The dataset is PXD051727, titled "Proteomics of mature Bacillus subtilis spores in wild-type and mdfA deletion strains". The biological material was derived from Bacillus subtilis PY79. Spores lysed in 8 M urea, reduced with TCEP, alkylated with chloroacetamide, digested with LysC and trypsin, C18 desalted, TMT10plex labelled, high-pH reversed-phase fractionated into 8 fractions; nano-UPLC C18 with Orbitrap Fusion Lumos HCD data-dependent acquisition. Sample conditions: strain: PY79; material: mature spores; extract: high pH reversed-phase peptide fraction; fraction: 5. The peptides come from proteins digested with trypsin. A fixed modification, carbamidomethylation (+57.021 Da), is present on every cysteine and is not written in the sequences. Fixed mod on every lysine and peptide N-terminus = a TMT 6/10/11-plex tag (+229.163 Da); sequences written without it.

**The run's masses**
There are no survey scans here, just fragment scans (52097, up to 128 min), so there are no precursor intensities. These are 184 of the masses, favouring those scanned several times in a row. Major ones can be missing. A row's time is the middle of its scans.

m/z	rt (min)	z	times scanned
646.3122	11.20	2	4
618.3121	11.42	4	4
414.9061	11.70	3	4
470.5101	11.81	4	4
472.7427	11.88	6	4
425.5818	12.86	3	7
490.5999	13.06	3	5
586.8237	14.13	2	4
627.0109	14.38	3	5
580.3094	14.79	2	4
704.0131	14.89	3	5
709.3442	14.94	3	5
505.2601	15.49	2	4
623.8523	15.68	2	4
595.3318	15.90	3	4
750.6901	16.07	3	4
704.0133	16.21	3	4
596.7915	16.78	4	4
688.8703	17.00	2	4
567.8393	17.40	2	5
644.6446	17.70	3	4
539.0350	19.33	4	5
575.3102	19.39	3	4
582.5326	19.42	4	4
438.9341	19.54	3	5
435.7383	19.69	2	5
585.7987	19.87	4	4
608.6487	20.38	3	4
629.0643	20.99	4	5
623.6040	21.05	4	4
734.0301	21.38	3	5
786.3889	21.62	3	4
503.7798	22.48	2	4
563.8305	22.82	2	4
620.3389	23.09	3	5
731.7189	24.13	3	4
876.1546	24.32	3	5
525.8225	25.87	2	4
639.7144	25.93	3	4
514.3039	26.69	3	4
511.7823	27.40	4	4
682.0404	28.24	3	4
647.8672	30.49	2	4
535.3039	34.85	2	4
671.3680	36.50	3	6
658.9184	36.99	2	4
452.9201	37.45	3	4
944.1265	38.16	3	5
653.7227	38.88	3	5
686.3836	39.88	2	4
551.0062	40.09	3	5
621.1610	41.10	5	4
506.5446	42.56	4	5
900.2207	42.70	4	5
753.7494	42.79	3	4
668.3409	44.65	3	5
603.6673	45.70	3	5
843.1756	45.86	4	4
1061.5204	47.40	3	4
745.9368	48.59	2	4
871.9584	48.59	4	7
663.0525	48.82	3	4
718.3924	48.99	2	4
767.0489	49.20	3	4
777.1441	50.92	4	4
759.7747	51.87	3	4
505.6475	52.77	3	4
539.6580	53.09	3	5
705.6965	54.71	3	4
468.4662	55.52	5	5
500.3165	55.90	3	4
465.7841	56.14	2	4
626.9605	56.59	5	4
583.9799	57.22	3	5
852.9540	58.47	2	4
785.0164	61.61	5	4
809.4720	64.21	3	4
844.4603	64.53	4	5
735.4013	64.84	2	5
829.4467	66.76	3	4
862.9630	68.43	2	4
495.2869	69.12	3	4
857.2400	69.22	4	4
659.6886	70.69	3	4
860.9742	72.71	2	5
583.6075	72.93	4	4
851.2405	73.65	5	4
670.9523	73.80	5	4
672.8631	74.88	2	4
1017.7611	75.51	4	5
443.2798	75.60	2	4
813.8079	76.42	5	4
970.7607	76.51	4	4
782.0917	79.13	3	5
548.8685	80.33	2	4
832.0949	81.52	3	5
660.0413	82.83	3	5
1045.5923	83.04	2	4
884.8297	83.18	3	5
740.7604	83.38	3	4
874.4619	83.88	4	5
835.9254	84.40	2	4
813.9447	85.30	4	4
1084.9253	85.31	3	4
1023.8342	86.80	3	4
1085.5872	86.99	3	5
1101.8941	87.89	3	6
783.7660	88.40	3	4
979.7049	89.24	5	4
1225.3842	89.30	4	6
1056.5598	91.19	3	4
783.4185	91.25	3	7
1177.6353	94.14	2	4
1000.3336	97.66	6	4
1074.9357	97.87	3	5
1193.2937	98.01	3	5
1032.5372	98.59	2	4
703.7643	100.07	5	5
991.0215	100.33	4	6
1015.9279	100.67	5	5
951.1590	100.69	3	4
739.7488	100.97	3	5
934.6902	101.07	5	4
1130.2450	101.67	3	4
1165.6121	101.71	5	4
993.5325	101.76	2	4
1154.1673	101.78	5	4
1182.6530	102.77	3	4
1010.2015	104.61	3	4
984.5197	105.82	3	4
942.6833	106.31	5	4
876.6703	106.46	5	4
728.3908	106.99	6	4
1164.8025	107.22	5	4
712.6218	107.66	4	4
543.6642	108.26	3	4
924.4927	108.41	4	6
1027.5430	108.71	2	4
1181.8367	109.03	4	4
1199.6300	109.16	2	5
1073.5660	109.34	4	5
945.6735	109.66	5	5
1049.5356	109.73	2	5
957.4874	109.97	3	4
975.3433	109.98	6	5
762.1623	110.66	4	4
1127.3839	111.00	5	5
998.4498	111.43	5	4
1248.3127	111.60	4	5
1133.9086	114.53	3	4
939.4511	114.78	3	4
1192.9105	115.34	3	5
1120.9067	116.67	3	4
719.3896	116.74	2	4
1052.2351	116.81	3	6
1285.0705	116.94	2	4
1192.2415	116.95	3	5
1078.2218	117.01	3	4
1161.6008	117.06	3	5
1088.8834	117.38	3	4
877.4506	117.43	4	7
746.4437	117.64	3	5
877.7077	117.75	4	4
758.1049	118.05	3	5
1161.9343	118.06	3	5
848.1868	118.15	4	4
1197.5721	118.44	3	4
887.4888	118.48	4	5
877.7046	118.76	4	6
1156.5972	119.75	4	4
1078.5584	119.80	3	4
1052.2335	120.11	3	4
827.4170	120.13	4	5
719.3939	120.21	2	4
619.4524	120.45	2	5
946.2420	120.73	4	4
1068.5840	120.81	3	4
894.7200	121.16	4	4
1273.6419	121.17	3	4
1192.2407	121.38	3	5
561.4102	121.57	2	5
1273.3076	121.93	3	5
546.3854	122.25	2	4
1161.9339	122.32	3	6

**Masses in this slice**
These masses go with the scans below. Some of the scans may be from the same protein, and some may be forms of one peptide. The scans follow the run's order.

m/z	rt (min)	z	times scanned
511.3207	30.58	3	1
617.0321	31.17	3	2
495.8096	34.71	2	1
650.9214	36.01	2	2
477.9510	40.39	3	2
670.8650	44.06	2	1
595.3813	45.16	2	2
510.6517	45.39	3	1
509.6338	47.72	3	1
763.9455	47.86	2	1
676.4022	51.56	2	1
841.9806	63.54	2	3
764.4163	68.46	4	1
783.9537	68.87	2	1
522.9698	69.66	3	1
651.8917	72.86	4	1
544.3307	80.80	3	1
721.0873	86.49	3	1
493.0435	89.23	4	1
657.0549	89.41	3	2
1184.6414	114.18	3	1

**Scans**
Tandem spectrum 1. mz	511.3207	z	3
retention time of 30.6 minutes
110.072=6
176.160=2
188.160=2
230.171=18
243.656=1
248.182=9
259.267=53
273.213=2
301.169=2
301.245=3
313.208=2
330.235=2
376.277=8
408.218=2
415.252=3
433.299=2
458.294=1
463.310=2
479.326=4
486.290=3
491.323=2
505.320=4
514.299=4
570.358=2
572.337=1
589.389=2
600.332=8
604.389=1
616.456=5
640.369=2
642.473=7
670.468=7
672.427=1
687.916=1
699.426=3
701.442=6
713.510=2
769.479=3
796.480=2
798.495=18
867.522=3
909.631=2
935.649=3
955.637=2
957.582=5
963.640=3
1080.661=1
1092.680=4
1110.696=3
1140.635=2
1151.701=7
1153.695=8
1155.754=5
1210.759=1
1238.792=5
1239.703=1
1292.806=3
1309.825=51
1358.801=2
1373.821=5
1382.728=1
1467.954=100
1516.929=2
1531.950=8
Fragment annotation: [(798.495, "y(5)"), (230.171, "tag ion"), (376.277, "y(1)"), (1531.950, "precursor"), (670.468, "b(2)-64"), (701.442, "y(4)"), (1155.754, "y(6)"), (505.320, "y(2)"), (1092.680, "b(6)-64"), (963.640, "b(5)-64"), (604.389, "y(3)")]
Proposed peptide: M(ox)KPPVEK
ID confidence: probable
Competing matches: none
From: 23S rRNA (uracil-C(5))-methyltransferase RlmCD (rlmCD, O31503)

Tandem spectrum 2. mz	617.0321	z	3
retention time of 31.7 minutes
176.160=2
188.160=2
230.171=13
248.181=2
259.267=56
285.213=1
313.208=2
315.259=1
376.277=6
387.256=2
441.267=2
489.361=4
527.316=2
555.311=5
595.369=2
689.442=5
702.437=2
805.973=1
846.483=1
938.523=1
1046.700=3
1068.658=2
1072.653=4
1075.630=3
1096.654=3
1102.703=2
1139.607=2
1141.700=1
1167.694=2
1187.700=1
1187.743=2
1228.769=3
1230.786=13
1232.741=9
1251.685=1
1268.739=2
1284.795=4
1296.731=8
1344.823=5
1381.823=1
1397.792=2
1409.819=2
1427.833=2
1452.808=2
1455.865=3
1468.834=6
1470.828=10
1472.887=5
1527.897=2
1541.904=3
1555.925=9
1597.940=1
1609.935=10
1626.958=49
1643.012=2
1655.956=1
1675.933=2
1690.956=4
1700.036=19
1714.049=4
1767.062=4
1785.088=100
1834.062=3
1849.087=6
Fragment annotation: [(1230.786, "y(7)"), (230.171, "tag ion"), (1296.731, "b(8)-64"), (1849.087, "precursor"), (376.277, "y(1)"), (555.311, "b(3)-64"), (1472.887, "y(9)"), (689.442, "y(4)"), (1344.823, "y(8)"), (489.361, "y(2)"), (1455.865, "y(9)-17"), (1096.654, "b(6)-64"), (1046.700, "y(5)"), (1409.819, "b(9)-64"), (441.267, "b(2)-64"), (1167.694, "b(7)-64")]
Proposed peptide: M(ox)QNPSKAEIK
ID confidence: probable
Competing matches: none
From: Uncharacterized protein YneT (yneT, Q45065)

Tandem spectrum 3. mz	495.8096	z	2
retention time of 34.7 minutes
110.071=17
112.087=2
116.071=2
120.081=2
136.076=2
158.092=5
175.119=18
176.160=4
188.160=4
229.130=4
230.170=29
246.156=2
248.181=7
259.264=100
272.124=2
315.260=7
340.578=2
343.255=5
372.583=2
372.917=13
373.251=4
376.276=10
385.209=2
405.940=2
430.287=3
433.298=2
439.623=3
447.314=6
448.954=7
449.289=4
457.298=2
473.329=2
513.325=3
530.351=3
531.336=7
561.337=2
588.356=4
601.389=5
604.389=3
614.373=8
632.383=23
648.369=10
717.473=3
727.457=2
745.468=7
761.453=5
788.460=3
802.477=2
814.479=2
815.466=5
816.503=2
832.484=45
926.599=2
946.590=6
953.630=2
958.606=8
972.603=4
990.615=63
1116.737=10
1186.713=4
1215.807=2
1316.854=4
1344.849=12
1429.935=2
Fragment annotation: [(990.615, "precursor"), (230.170, "tag ion"), (632.383, "b(4)"), (175.119, "y(1)"), (648.369, "y(6)"), (614.373, "b(4)-18"), (745.468, "b(5)"), (315.260, "a(1)"), (531.336, "b(3)"), (343.255, "b(1)"), (158.092, "y(1)-17"), (229.130, "y(2)-17"), (604.389, "a(4)"), (430.287, "b(2)"), (717.473, "a(5)"), (513.325, "b(3)-18"), (727.457, "b(5)-18"), (561.337, "y(5)"), (816.503, "b(6)"), (246.156, "y(2)"), (112.087, "R-17 immonium")]
Proposed peptide: ISTTIAR
ID confidence: confident
Competing matches: none
From: Uncharacterized protein (B4122_0524, A0A165B4K9)

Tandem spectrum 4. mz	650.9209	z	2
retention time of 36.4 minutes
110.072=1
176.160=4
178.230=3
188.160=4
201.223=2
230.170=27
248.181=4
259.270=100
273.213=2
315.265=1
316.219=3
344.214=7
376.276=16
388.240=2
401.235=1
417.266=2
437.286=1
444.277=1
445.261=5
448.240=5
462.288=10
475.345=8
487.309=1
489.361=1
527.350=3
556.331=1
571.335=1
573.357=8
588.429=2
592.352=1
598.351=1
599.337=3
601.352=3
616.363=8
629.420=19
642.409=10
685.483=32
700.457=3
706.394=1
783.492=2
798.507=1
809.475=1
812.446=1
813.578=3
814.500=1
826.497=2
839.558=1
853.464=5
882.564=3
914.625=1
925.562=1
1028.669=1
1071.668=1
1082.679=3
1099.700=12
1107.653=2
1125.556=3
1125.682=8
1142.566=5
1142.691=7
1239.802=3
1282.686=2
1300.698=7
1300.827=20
Fragment annotation: -
Proposed peptide: no confident match

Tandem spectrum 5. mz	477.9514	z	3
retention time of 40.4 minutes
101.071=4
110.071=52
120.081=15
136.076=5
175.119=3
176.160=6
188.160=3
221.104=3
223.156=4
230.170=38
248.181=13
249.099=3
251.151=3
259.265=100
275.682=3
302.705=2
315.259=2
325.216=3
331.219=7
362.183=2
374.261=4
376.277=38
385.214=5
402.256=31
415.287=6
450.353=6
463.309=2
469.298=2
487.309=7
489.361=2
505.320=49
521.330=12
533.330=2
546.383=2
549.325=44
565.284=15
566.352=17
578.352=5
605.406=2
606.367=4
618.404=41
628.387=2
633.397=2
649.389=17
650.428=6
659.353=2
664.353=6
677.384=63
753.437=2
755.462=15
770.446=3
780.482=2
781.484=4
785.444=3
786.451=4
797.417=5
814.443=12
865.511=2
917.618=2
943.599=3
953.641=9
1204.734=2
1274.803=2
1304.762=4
Fragment annotation: [(677.384, "b(4)"), (110.071, "H immonium"), (505.320, "y(2)"), (549.325, "b(3)"), (618.404, "y(3)"), (376.277, "y(1)"), (230.170, "tag ion"), (402.256, "b(2)"), (649.389, "a(4)"), (120.081, "F immonium"), (755.462, "y(4)"), (814.443, "b(5)"), (521.330, "a(3)"), (331.219, "b(1)"), (487.309, "y(2)-18"), (797.417, "b(5)-17"), (786.451, "a(5)"), (374.261, "a(2)"), (223.156, "internal-HL-28"), (101.071, "Q immonium"), (251.151, "internal-HL"), (865.511, "y(5)-18")]
Proposed peptide: TAFQHLEK
ID confidence: likely
Competing matches: TAFQHIEK [unlikely]
From: Bifunctional non-homologous end joining protein LigD (ligd, O34398)

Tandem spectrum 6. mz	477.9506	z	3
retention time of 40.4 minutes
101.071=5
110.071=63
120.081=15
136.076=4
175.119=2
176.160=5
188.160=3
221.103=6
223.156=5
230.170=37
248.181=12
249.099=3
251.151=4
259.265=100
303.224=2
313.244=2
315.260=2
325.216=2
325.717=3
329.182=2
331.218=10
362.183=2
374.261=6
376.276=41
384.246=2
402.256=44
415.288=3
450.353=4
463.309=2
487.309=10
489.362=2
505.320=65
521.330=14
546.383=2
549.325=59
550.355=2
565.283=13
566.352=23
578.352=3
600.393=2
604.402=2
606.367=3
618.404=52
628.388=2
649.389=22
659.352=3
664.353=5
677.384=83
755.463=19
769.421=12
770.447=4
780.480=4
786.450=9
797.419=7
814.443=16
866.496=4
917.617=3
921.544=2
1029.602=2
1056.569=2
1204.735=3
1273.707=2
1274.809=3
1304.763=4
Fragment annotation: [(677.384, "b(4)"), (505.320, "y(2)"), (110.071, "H immonium"), (549.325, "b(3)"), (618.404, "y(3)"), (402.256, "b(2)"), (376.276, "y(1)"), (230.170, "tag ion"), (649.389, "a(4)"), (755.463, "y(4)"), (814.443, "b(5)"), (120.081, "F immonium"), (521.330, "a(3)"), (331.218, "b(1)"), (487.309, "y(2)-18"), (786.450, "a(5)"), (797.419, "b(5)-17"), (374.261, "a(2)"), (223.156, "internal-HL-28"), (101.071, "Q immonium"), (251.151, "internal-HL"), (866.496, "y(5)-17"), (303.224, "a(1)"), (1056.569, "b(7)"), (600.393, "y(3)-18"), (384.246, "b(2)-18")]
Proposed peptide: TAFQHLEK
ID confidence: likely
Competing matches: TAFQHIEK [unlikely]
From: Bifunctional non-homologous end joining protein LigD (ligd, O34398)

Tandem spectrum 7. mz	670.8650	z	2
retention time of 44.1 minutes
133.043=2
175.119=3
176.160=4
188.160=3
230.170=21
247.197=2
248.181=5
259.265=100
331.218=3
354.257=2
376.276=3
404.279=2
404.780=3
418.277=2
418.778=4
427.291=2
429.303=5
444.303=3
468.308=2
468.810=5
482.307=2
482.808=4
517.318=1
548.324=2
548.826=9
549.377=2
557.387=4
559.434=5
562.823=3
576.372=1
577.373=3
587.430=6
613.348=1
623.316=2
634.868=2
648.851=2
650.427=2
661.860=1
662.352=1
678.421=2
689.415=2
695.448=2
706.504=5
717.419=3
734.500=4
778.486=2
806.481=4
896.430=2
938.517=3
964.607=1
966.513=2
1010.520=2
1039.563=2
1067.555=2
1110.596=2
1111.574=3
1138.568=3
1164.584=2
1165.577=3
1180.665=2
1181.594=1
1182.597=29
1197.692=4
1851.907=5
Fragment annotation: [(230.170, "tag ion"), (557.387, "b(3)"), (717.419, "b(4)"), (444.303, "b(2)"), (175.119, "y(1)"), (331.218, "b(1)"), (133.043, "C(cam) immonium"), (896.430, "y(7)"), (623.316, "y(5)"), (661.860, "precursor-17^2+")]
Proposed peptide: TIICPYSTR as its M+1 isotope
ID confidence: likely
Competing matches: none
From: Bifunctional non-homologous end joining protein LigD (ligd, O34398), if the peptide is right

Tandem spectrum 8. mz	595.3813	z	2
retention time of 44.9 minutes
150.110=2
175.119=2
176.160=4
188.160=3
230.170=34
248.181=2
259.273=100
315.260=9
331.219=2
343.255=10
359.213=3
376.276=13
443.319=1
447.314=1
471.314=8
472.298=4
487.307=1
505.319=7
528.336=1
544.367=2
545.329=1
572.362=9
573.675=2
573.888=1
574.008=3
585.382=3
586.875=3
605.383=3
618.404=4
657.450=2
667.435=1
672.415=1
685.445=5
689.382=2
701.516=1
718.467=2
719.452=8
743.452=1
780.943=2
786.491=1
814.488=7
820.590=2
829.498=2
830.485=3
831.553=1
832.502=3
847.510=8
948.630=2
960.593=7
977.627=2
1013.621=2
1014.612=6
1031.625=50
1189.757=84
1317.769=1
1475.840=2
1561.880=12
Fragment annotation: [(1189.757, "precursor"), (230.170, "tag ion"), (376.276, "y(1)"), (814.488, "b(6)"), (472.298, "b(2)"), (585.382, "b(3)"), (359.213, "b(1)"), (586.875, "precursor-17^2+"), (605.383, "y(4)"), (718.467, "y(5)"), (331.219, "a(1)"), (447.314, "y(2)"), (672.415, "b(4)"), (743.452, "b(5)"), (831.553, "y(6)"), (786.491, "a(6)")]
Proposed peptide: ELISAAK
ID confidence: probable
Competing matches: none
From: Bifunctional non-homologous end joining protein LigD (ligd, O34398)

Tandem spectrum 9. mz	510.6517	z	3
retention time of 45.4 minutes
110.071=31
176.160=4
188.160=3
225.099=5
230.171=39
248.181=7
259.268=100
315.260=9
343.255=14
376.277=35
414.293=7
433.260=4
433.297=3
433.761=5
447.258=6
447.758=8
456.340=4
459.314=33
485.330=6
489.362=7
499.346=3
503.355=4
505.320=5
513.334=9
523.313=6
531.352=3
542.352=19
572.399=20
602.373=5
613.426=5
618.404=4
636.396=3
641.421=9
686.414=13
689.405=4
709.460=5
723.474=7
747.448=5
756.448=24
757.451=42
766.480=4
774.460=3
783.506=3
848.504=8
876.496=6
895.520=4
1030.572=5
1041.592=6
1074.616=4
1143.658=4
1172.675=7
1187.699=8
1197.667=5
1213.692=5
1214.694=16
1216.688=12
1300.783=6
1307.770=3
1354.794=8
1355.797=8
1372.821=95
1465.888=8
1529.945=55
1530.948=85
Fragment annotation: [(1530.948, "precursor M+1"), (1529.945, "precursor"), (230.171, "tag ion"), (376.277, "y(1)"), (343.255, "b(1)"), (315.260, "a(1)"), (1187.699, "y(9)"), (489.362, "y(2)"), (1041.592, "b(8)"), (747.448, "y(4)"), (618.404, "y(3)"), (766.480, "b(6)-17"), (1074.616, "y(8)"), (895.520, "b(7)-17"), (456.340, "b(2)"), (783.506, "b(6)")]
Proposed peptide: LLGGGREEIK
ID confidence: probable
Competing matches: none
From: Citrate/2-methylcitrate dehydratase (mmgE, P45859)

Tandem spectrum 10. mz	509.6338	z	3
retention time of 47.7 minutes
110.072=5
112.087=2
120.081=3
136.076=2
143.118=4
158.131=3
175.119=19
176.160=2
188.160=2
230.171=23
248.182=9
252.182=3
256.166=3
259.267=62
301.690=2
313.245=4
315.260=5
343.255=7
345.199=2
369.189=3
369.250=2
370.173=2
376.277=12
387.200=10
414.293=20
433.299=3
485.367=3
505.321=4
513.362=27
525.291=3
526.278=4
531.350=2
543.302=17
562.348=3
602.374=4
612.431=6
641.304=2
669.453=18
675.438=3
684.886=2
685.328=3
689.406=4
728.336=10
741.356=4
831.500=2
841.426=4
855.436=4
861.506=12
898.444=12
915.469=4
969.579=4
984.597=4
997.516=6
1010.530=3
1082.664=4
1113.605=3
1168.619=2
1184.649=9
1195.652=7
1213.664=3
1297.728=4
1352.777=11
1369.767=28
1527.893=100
Fragment annotation: [(513.362, "b(3)"), (230.171, "tag ion"), (414.293, "b(2)"), (175.119, "y(1)"), (669.453, "b(5)"), (543.302, "y(4)"), (898.444, "y(8)-17"), (1352.777, "b(11)"), (387.200, "y(3)"), (728.336, "y(6)-17"), (1184.649, "y(11)"), (343.255, "b(1)"), (612.431, "b(4)"), (997.516, "y(9)-17"), (315.260, "a(1)"), (526.278, "y(4)-17"), (841.426, "y(7)-17"), (984.597, "b(8)"), (915.469, "y(8)"), (369.189, "y(3)-18"), (485.367, "a(3)"), (256.166, "internal-VVG"), (1113.605, "y(10)"), (525.291, "y(4)-18"), (641.304, "y(5)-17"), (112.087, "R-17 immonium"), (369.250, "internal-VVGL"), (370.173, "y(3)-17")]
Proposed peptide: IAVVGLSDRPDR
ID confidence: confident
Competing matches: none
From: Uncharacterized protein YneT (yneT, Q45065)

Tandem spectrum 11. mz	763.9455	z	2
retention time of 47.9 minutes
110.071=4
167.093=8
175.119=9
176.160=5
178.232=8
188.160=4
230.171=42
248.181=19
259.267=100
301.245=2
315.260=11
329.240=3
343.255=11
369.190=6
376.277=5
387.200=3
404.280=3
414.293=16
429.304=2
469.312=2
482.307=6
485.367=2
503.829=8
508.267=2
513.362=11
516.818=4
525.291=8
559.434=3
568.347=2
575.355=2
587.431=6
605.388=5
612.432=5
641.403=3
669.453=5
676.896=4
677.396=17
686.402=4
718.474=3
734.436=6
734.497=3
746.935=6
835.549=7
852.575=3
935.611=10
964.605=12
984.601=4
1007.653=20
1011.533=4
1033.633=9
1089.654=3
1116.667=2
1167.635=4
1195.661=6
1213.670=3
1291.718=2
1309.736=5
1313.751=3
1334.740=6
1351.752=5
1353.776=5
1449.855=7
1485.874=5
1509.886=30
Same neutral mass as scan 10, at another charge and at about the same time. The peaks in common include scan 10's b(1), b(2), b(3), b(4), b(5), b(8), y(1) and y(3).
Fragment annotation: [(230.171, "tag ion"), (414.293, "b(2)"), (343.255, "b(1)"), (513.362, "b(3)"), (315.260, "a(1)"), (175.119, "y(1)"), (525.291, "y(4)-18"), (369.190, "y(3)-18"), (612.432, "b(4)"), (669.453, "b(5)"), (984.601, "b(8)"), (676.896, "b(11)^2+"), (387.200, "y(3)"), (485.367, "a(3)")]
Proposed peptide: IAVVGLSDRPDR
ID confidence: confident
Competing matches: none
From: Uncharacterized protein YneT (yneT, Q45065)

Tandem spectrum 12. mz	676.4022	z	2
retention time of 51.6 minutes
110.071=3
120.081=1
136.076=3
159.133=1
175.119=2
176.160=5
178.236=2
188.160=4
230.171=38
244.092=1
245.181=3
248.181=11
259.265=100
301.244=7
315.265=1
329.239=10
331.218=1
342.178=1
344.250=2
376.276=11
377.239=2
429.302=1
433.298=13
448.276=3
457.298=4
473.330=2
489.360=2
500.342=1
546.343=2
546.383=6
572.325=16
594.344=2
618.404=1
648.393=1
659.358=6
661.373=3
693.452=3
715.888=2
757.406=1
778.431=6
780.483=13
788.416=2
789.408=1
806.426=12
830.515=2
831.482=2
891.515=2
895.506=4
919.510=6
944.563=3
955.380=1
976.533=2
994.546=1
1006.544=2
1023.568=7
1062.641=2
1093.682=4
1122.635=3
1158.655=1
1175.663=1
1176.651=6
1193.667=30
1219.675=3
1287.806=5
Fragment annotation: [(230.171, "tag ion"), (572.325, "b(3)"), (433.298, "y(2)"), (780.483, "y(5)"), (806.426, "b(5)"), (376.276, "y(1)"), (329.239, "b(1)"), (301.244, "a(1)"), (1023.568, "y(7)"), (778.431, "a(5)"), (919.510, "b(6)"), (659.358, "b(4)"), (546.383, "y(3)"), (457.298, "b(2)"), (895.506, "y(6)"), (693.452, "y(4)"), (1006.544, "y(7)-17"), (976.533, "b(7)"), (891.515, "a(6)"), (788.416, "b(5)-18"), (120.081, "F immonium"), (429.302, "a(2)")]
Proposed peptide: VQDSFIGK
ID confidence: confident
Competing matches: none
From: NAD kinase 1 (ppnKA, O31612)

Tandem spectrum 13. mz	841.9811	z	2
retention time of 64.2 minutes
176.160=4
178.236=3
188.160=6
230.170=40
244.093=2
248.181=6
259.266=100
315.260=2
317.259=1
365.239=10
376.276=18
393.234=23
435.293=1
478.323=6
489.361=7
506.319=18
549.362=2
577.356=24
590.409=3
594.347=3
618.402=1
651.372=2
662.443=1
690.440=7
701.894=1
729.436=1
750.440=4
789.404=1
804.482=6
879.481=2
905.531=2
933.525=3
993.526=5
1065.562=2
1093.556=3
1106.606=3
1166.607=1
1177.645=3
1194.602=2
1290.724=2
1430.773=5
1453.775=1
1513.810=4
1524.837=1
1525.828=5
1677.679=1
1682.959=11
Fragment annotation: [(230.170, "tag ion"), (577.356, "b(3)"), (393.234, "b(1)"), (506.319, "b(2)"), (376.276, "y(1)"), (1682.959, "precursor"), (365.239, "a(1)"), (489.361, "y(2)"), (690.440, "b(4)"), (478.323, "a(2)"), (804.482, "b(5)"), (993.526, "y(6)"), (750.440, "y(4)"), (933.525, "b(6)"), (590.409, "y(3)"), (1093.556, "b(7)"), (1177.645, "y(8)"), (1106.606, "y(7)"), (1290.724, "y(9)"), (549.362, "a(3)"), (1065.562, "a(7)"), (879.481, "y(5)"), (244.093, "internal-NE"), (905.531, "a(6)"), (1194.602, "b(8)"), (1166.607, "a(8)"), (662.443, "a(4)")]
Proposed peptide: YLALNECTIK
ID confidence: confident
Competing matches: none
From: NAD kinase 1 (ppnKA, O31612)

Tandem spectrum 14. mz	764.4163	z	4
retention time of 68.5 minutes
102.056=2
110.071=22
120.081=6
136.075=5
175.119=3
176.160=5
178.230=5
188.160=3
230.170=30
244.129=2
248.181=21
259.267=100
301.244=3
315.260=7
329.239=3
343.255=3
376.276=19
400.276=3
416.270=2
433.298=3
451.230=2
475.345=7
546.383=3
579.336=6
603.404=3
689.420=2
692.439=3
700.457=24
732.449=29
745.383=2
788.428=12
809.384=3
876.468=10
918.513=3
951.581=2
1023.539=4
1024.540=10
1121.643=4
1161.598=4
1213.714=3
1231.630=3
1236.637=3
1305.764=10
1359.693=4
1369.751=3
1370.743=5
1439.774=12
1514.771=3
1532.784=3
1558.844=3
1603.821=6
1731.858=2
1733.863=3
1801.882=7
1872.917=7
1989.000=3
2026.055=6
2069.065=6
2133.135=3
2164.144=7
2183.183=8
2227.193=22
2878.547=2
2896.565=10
Fragment annotation: [(230.170, "tag ion"), (700.457, "y(4)"), (110.071, "H immonium"), (376.276, "y(1)"), (1024.540, "b(7) M+1"), (876.468, "b(6)"), (1872.917, "b(16)-17"), (475.345, "y(2)"), (120.081, "F immonium"), (579.336, "b(3)"), (136.075, "Y immonium"), (1023.539, "b(7)"), (1359.693, "b(10)"), (603.404, "y(3)"), (1989.000, "b(17)"), (301.244, "a(1)"), (329.239, "b(1)"), (1231.630, "b(9)"), (1731.858, "b(14)"), (244.129, "internal-TAA"), (416.270, "b(2)"), (102.056, "E immonium")]
Proposed peptide: VSYPAEFHAQTAAESAVILHPQVK as its M+3 isotope
ID confidence: probable
Competing matches: none
From: Citrate/2-methylcitrate dehydratase (mmgE, P45859)

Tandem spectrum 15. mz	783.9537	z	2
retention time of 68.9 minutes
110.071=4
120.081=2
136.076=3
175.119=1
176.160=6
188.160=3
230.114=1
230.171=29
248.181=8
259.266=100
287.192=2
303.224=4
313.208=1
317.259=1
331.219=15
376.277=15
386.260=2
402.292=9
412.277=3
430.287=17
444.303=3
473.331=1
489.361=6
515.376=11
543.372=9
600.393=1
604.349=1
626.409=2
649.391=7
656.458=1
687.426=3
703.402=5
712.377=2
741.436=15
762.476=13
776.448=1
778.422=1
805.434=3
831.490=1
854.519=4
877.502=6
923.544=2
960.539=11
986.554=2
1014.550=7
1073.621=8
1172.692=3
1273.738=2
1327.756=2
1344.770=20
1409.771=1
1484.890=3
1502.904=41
Fragment annotation: [(230.171, "tag ion"), (430.287, "b(2)"), (741.436, "b(5)-64"), (376.277, "y(1)"), (331.219, "b(1)"), (762.476, "y(4)"), (960.539, "y(6)-64"), (515.376, "a(3)"), (543.372, "b(3)"), (402.292, "a(2)"), (1073.621, "y(7)-64"), (1014.550, "b(7)-64"), (649.391, "y(3)"), (877.502, "y(5)"), (489.361, "y(2)"), (303.224, "a(1)"), (854.519, "b(6)-64"), (1172.692, "y(8)-64"), (412.277, "b(2)-18"), (805.434, "b(5)"), (626.409, "b(4)-64")]
Proposed peptide: TVIM(ox)DLCIK
ID confidence: confident
Competing matches: none
From: Uncharacterized protein YneT (yneT, Q45065)

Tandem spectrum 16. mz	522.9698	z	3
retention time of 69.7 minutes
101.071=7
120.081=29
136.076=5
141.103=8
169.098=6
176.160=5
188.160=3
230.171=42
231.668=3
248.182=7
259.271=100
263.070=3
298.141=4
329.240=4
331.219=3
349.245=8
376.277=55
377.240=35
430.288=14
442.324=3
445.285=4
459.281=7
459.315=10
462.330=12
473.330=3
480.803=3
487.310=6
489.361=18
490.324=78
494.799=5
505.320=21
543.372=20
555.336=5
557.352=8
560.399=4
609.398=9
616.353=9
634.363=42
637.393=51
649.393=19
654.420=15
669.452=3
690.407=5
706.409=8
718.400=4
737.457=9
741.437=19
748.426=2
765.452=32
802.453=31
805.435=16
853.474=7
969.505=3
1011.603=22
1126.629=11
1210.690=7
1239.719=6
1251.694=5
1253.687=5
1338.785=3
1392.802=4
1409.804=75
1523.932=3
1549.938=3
Same neutral mass as scan 15, at another charge. Shared peaks include scan 15's b(1), b(2), b(3), b(5), y(1), y(2) and y(3).
Fragment annotation: [(376.277, "y(1)"), (230.171, "tag ion"), (543.372, "b(3)"), (741.437, "b(5)-64"), (649.393, "y(3)"), (489.361, "y(2)"), (805.435, "b(5)"), (430.288, "b(2)"), (690.407, "b(4)"), (331.219, "b(1)")]
Proposed peptide: TVIM(ox)DLCIK
ID confidence: confident
Competing matches: none
From: Uncharacterized protein YneT (yneT, Q45065)
Apparently also in the isolation window: FIFQPAEEK, charge 3, m/z 522.97; its peaks: b(2) 490.324, y(2) 505.320, y(3) 634.363, b(3) 637.393, b(4) 765.452, y(5) 802.453

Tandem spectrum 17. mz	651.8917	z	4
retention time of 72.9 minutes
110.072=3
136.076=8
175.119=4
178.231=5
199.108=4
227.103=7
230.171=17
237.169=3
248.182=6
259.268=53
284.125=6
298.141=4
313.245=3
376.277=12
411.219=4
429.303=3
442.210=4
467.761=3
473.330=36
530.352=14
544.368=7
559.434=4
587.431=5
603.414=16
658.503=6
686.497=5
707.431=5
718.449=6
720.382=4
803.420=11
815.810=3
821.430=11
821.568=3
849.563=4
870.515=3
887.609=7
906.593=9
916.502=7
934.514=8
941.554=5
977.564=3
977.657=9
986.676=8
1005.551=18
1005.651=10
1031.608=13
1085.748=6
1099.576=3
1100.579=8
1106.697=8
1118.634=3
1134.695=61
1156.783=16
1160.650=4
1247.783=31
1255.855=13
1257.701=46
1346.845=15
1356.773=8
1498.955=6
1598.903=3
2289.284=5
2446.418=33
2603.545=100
Fragment annotation: [(2603.545, "precursor"), (1134.695, "b(6)"), (1257.701, "y(9)"), (1247.783, "b(7)"), (230.171, "tag ion"), (603.414, "y(3)"), (1346.845, "b(8)"), (1031.608, "y(7)"), (1005.651, "b(5)"), (906.593, "b(4)"), (977.657, "a(5)"), (1356.773, "y(10)"), (1106.697, "a(6)"), (136.076, "Y immonium"), (658.503, "a(2)"), (718.449, "y(4)"), (686.497, "b(2)"), (587.431, "b(1)"), (849.563, "b(3)"), (298.141, "internal-PEA"), (175.119, "y(1)"), (1160.650, "y(8)"), (559.434, "a(1)"), (821.568, "a(3)"), (1598.903, "y(12)"), (870.515, "b(12)-17^2+")]
Proposed peptide: KVYGVEIVPEAIEDAKR as its M+1 isotope
ID confidence: confident
Competing matches: none
From: 23S rRNA (uracil-C(5))-methyltransferase RlmCD (rlmCD, O31503)

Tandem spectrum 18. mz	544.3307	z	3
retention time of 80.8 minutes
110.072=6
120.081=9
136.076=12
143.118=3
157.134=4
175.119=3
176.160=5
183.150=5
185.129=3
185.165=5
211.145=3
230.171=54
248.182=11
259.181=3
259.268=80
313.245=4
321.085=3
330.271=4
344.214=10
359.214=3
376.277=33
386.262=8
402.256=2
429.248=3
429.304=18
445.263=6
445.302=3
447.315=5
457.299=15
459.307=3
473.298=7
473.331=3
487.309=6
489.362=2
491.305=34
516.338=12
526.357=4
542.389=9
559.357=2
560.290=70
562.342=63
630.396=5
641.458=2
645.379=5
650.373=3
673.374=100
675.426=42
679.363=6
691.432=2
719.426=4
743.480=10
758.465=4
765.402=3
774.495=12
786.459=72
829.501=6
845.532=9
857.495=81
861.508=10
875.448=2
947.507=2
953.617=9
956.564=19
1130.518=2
Fragment annotation: [(673.374, "b(4)"), (857.495, "b(6)"), (786.459, "b(5)"), (560.290, "b(3)"), (562.342, "y(3)"), (230.171, "tag ion"), (675.426, "y(4)"), (491.305, "y(2)"), (956.564, "b(7)"), (429.304, "internal-AK"), (774.495, "y(5)"), (344.214, "b(1)"), (845.532, "y(6)"), (542.389, "internal-IAK"), (473.298, "y(2)-18"), (829.501, "a(6)"), (445.263, "b(2)"), (645.379, "a(4)"), (758.465, "a(5)"), (157.134, "internal-LA-28"), (185.129, "internal-LA"), (641.458, "internal-VIAK")]
Proposed peptide: NTDILAVIAKD
ID confidence: confident
Competing matches: none
From: Uncharacterized protein (B4122_0524, A0A165B4K9)

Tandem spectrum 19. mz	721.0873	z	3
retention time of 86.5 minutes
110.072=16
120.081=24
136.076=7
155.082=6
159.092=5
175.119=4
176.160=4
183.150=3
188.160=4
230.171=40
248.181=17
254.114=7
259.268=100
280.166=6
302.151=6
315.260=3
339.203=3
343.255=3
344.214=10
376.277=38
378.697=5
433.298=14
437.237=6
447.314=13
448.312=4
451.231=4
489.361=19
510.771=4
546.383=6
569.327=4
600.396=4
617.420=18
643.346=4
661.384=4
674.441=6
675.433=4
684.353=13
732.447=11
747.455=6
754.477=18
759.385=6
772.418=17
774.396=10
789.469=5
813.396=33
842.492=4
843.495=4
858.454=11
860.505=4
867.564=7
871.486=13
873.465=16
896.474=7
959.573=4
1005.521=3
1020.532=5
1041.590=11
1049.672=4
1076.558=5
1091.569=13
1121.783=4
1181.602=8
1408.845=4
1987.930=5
Fragment annotation: [(230.171, "tag ion"), (376.277, "y(1)"), (813.396, "b(5)"), (489.361, "y(2)"), (754.477, "y(4)"), (617.420, "y(3)"), (110.072, "H immonium"), (684.353, "b(4)"), (344.214, "b(1)"), (1181.602, "b(9)"), (867.564, "y(5)"), (600.396, "y(3)-17"), (569.327, "b(3)"), (1005.521, "b(7)-18")]
Proposed peptide: NPQDEPLSAILHQLK
ID confidence: confident
Competing matches: none
From: Bifunctional non-homologous end joining protein LigD (ligd, O34398)

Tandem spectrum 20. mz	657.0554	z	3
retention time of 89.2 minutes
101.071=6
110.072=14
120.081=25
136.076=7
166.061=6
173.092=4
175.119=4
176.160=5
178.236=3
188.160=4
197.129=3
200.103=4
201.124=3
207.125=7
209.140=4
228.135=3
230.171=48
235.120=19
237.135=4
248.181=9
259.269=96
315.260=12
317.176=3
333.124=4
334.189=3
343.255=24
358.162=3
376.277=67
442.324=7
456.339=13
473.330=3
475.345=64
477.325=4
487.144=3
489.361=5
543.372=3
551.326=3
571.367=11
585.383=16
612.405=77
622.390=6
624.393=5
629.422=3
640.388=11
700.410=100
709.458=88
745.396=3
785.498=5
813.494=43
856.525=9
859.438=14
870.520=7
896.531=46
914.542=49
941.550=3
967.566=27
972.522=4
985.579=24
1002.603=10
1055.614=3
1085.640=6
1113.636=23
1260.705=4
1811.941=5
Fragment annotation: [(700.410, "b(4)"), (709.458, "y(4)"), (612.405, "y(3)"), (376.277, "y(1)"), (475.345, "y(2)"), (914.542, "b(6)"), (230.171, "tag ion"), (896.531, "b(6)-18"), (813.494, "b(5)"), (967.566, "b(7)-18"), (120.081, "F immonium"), (985.579, "b(7)"), (343.255, "b(1)"), (1113.636, "b(8)"), (235.120, "internal-PH"), (585.383, "b(3)"), (110.072, "H immonium"), (456.339, "b(2)"), (315.260, "a(1)"), (856.525, "y(5)"), (207.125, "internal-PH-28"), (101.071, "Q immonium"), (1085.640, "a(8)"), (785.498, "a(5)"), (200.103, "internal-AQ"), (1260.705, "b(9)"), (173.092, "internal-TA"), (237.135, "internal-HV"), (209.140, "internal-HV-28"), (1055.614, "y(7)"), (334.189, "internal-PHV"), (358.162, "internal-IED")]
Proposed peptide: IIEDITAQFPHVK
ID confidence: confident
Competing matches: none
From: 23S rRNA (uracil-C(5))-methyltransferase RlmCD (rlmCD, O31503)

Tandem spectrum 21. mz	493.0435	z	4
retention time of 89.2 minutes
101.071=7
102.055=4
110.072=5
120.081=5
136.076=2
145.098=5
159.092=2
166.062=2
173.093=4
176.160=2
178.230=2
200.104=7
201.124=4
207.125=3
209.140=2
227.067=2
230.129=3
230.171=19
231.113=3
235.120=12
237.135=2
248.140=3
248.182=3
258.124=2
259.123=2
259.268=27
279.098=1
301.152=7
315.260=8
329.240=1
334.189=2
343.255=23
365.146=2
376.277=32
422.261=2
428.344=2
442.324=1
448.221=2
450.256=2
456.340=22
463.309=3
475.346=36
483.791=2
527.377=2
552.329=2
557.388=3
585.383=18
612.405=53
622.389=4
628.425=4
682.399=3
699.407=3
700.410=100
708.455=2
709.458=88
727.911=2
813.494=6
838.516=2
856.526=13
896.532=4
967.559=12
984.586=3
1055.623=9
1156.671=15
Same neutral mass as scan 20, at another charge and at about the same time. The peaks in common include scan 20's b(4), b(5), y(1), y(2), y(3), y(4), y(5) and y(7).
Fragment annotation: [(700.410, "b(4)"), (709.458, "y(4)"), (612.405, "y(3)"), (475.346, "y(2)"), (376.277, "y(1)"), (343.255, "b(1)"), (456.340, "b(2)"), (230.171, "tag ion"), (585.383, "b(3)"), (1156.671, "y(8)"), (856.526, "y(5)"), (235.120, "internal-PH"), (1055.623, "y(7)"), (315.260, "a(1)"), (301.152, "internal-TAQ"), (200.104, "internal-AQ"), (101.071, "Q immonium"), (813.494, "b(5)"), (120.081, "F immonium"), (145.098, "internal-TA-28"), (110.072, "H immonium"), (173.093, "internal-TA"), (102.055, "E immonium"), (896.532, "b(6)-18"), (682.399, "b(4)-18"), (984.586, "y(6)"), (557.388, "a(3)"), (207.125, "internal-PH-28"), (428.344, "a(2)"), (237.135, "internal-HV"), (448.221, "internal-TAQF"), (209.140, "internal-HV-28"), (334.189, "internal-PHV")]
Proposed peptide: IIEDITAQFPHVK
ID confidence: confident
Competing matches: none
From: 23S rRNA (uracil-C(5))-methyltransferase RlmCD (rlmCD, O31503)

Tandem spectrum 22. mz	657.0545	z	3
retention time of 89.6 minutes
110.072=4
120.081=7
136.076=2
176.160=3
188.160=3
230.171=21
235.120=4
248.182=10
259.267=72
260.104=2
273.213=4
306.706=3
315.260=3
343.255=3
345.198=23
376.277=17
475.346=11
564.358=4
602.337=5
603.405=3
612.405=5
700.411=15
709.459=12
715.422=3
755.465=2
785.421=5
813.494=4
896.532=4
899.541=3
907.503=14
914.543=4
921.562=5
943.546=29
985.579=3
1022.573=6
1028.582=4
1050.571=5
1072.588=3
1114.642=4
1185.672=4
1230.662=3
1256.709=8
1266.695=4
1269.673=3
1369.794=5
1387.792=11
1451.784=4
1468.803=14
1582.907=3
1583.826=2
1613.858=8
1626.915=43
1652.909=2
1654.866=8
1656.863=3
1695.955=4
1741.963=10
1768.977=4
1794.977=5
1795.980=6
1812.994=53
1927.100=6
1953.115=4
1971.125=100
Same precursor as scan 20 and at about the same time. Recurring here: scan 20's b(4), b(5), b(6), b(7), y(1), y(2), y(3) and y(4).
Fragment annotation: [(1626.915, "y(12)"), (230.171, "tag ion"), (376.277, "y(1)"), (700.411, "b(4)"), (709.459, "y(4)"), (475.346, "y(2)"), (120.081, "F immonium"), (612.405, "y(3)"), (896.532, "b(6)-18"), (914.543, "b(6)"), (110.072, "H immonium"), (813.494, "b(5)"), (306.706, "y(3)^2+"), (985.579, "b(7)"), (343.255, "b(1)"), (315.260, "a(1)")]
Proposed peptide: IIEDITAQFPHVK
ID confidence: confident
Competing matches: none
From: 23S rRNA (uracil-C(5))-methyltransferase RlmCD (rlmCD, O31503)

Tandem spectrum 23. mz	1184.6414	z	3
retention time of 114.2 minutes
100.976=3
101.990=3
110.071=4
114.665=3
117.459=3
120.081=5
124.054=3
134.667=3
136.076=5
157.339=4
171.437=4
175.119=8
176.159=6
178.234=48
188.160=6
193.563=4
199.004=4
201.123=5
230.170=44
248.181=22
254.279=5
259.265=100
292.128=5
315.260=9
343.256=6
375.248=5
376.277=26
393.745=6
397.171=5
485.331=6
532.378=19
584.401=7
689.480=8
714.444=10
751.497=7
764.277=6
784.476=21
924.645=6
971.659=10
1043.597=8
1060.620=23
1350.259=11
Fragment annotation: -
Proposed peptide: not identified

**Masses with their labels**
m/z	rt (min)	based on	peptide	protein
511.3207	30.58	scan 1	M(ox)KPPVEK	rlmCD
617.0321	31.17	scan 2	M(ox)QNPSKAEIK	yneT
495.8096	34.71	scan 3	ISTTIAR	Uncharacterized protein (A0A165B4K9)
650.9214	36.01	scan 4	not assigned	-
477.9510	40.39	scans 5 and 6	TAFQHLEK (I or L uncertain)	ligd
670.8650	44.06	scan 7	TIICPYSTR as its M+1 isotope (uncertain)	ligd, if the peptide is right
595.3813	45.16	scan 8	ELISAAK	ligd
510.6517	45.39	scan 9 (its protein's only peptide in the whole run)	LLGGGREEIK	mmgE (rests on one peptide)
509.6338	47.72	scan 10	IAVVGLSDRPDR	yneT
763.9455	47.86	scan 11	IAVVGLSDRPDR	yneT
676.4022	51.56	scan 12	VQDSFIGK	ppnKA
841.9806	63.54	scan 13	YLALNECTIK	ppnKA
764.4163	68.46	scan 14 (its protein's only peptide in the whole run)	VSYPAEFHAQTAAESAVILHPQVK as its M+3 isotope	mmgE (rests on one peptide)
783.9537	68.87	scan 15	TVIM(ox)DLCIK	yneT
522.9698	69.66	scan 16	TVIM(ox)DLCIK	yneT
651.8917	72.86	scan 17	KVYGVEIVPEAIEDAKR as its M+1 isotope	rlmCD
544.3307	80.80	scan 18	NTDILAVIAKD	Uncharacterized protein (A0A165B4K9)
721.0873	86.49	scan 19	NPQDEPLSAILHQLK	ligd
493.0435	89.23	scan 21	IIEDITAQFPHVK	rlmCD
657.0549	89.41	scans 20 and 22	IIEDITAQFPHVK	rlmCD
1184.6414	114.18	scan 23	not assigned	-

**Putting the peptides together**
- Scans 1, 17, 20, 21 and 22: 3 peptides of 23S rRNA (uracil-C(5))-methyltransferase RlmCD (rlmCD, O31503). These scans cover residues 3-9, 232-244 and 335-351 of its 459 residues.
- Scans 2, 10, 11, 15 and 16: 3 peptides of Uncharacterized protein YneT (yneT, Q45065). These scans cover residues 1-10, 19-30 and 120-128 of its 135 residues.
- Scans 3 and 18: 2 peptides of Uncharacterized protein (B4122_0524, A0A165B4K9). These scans cover residues 24-30 and 53-63 of its 63 residues.
- Scans 5, 6, 8 and 19: 3 peptides of Bifunctional non-homologous end joining protein LigD (ligd, O34398). These scans cover residues 62-69, 143-149 and 594-608 of its 611 residues. Scan 7 may belong here too.
- Scans 9 and 14: 2 peptides of Citrate/2-methylcitrate dehydratase (mmgE, P45859). These scans cover residues 178-187 and 277-300 of its 472 residues.
- Scans 12 and 13: 2 peptides of NAD kinase 1 (ppnKA, O31612). These scans cover residues 118-127 and 257-264 of its 266 residues.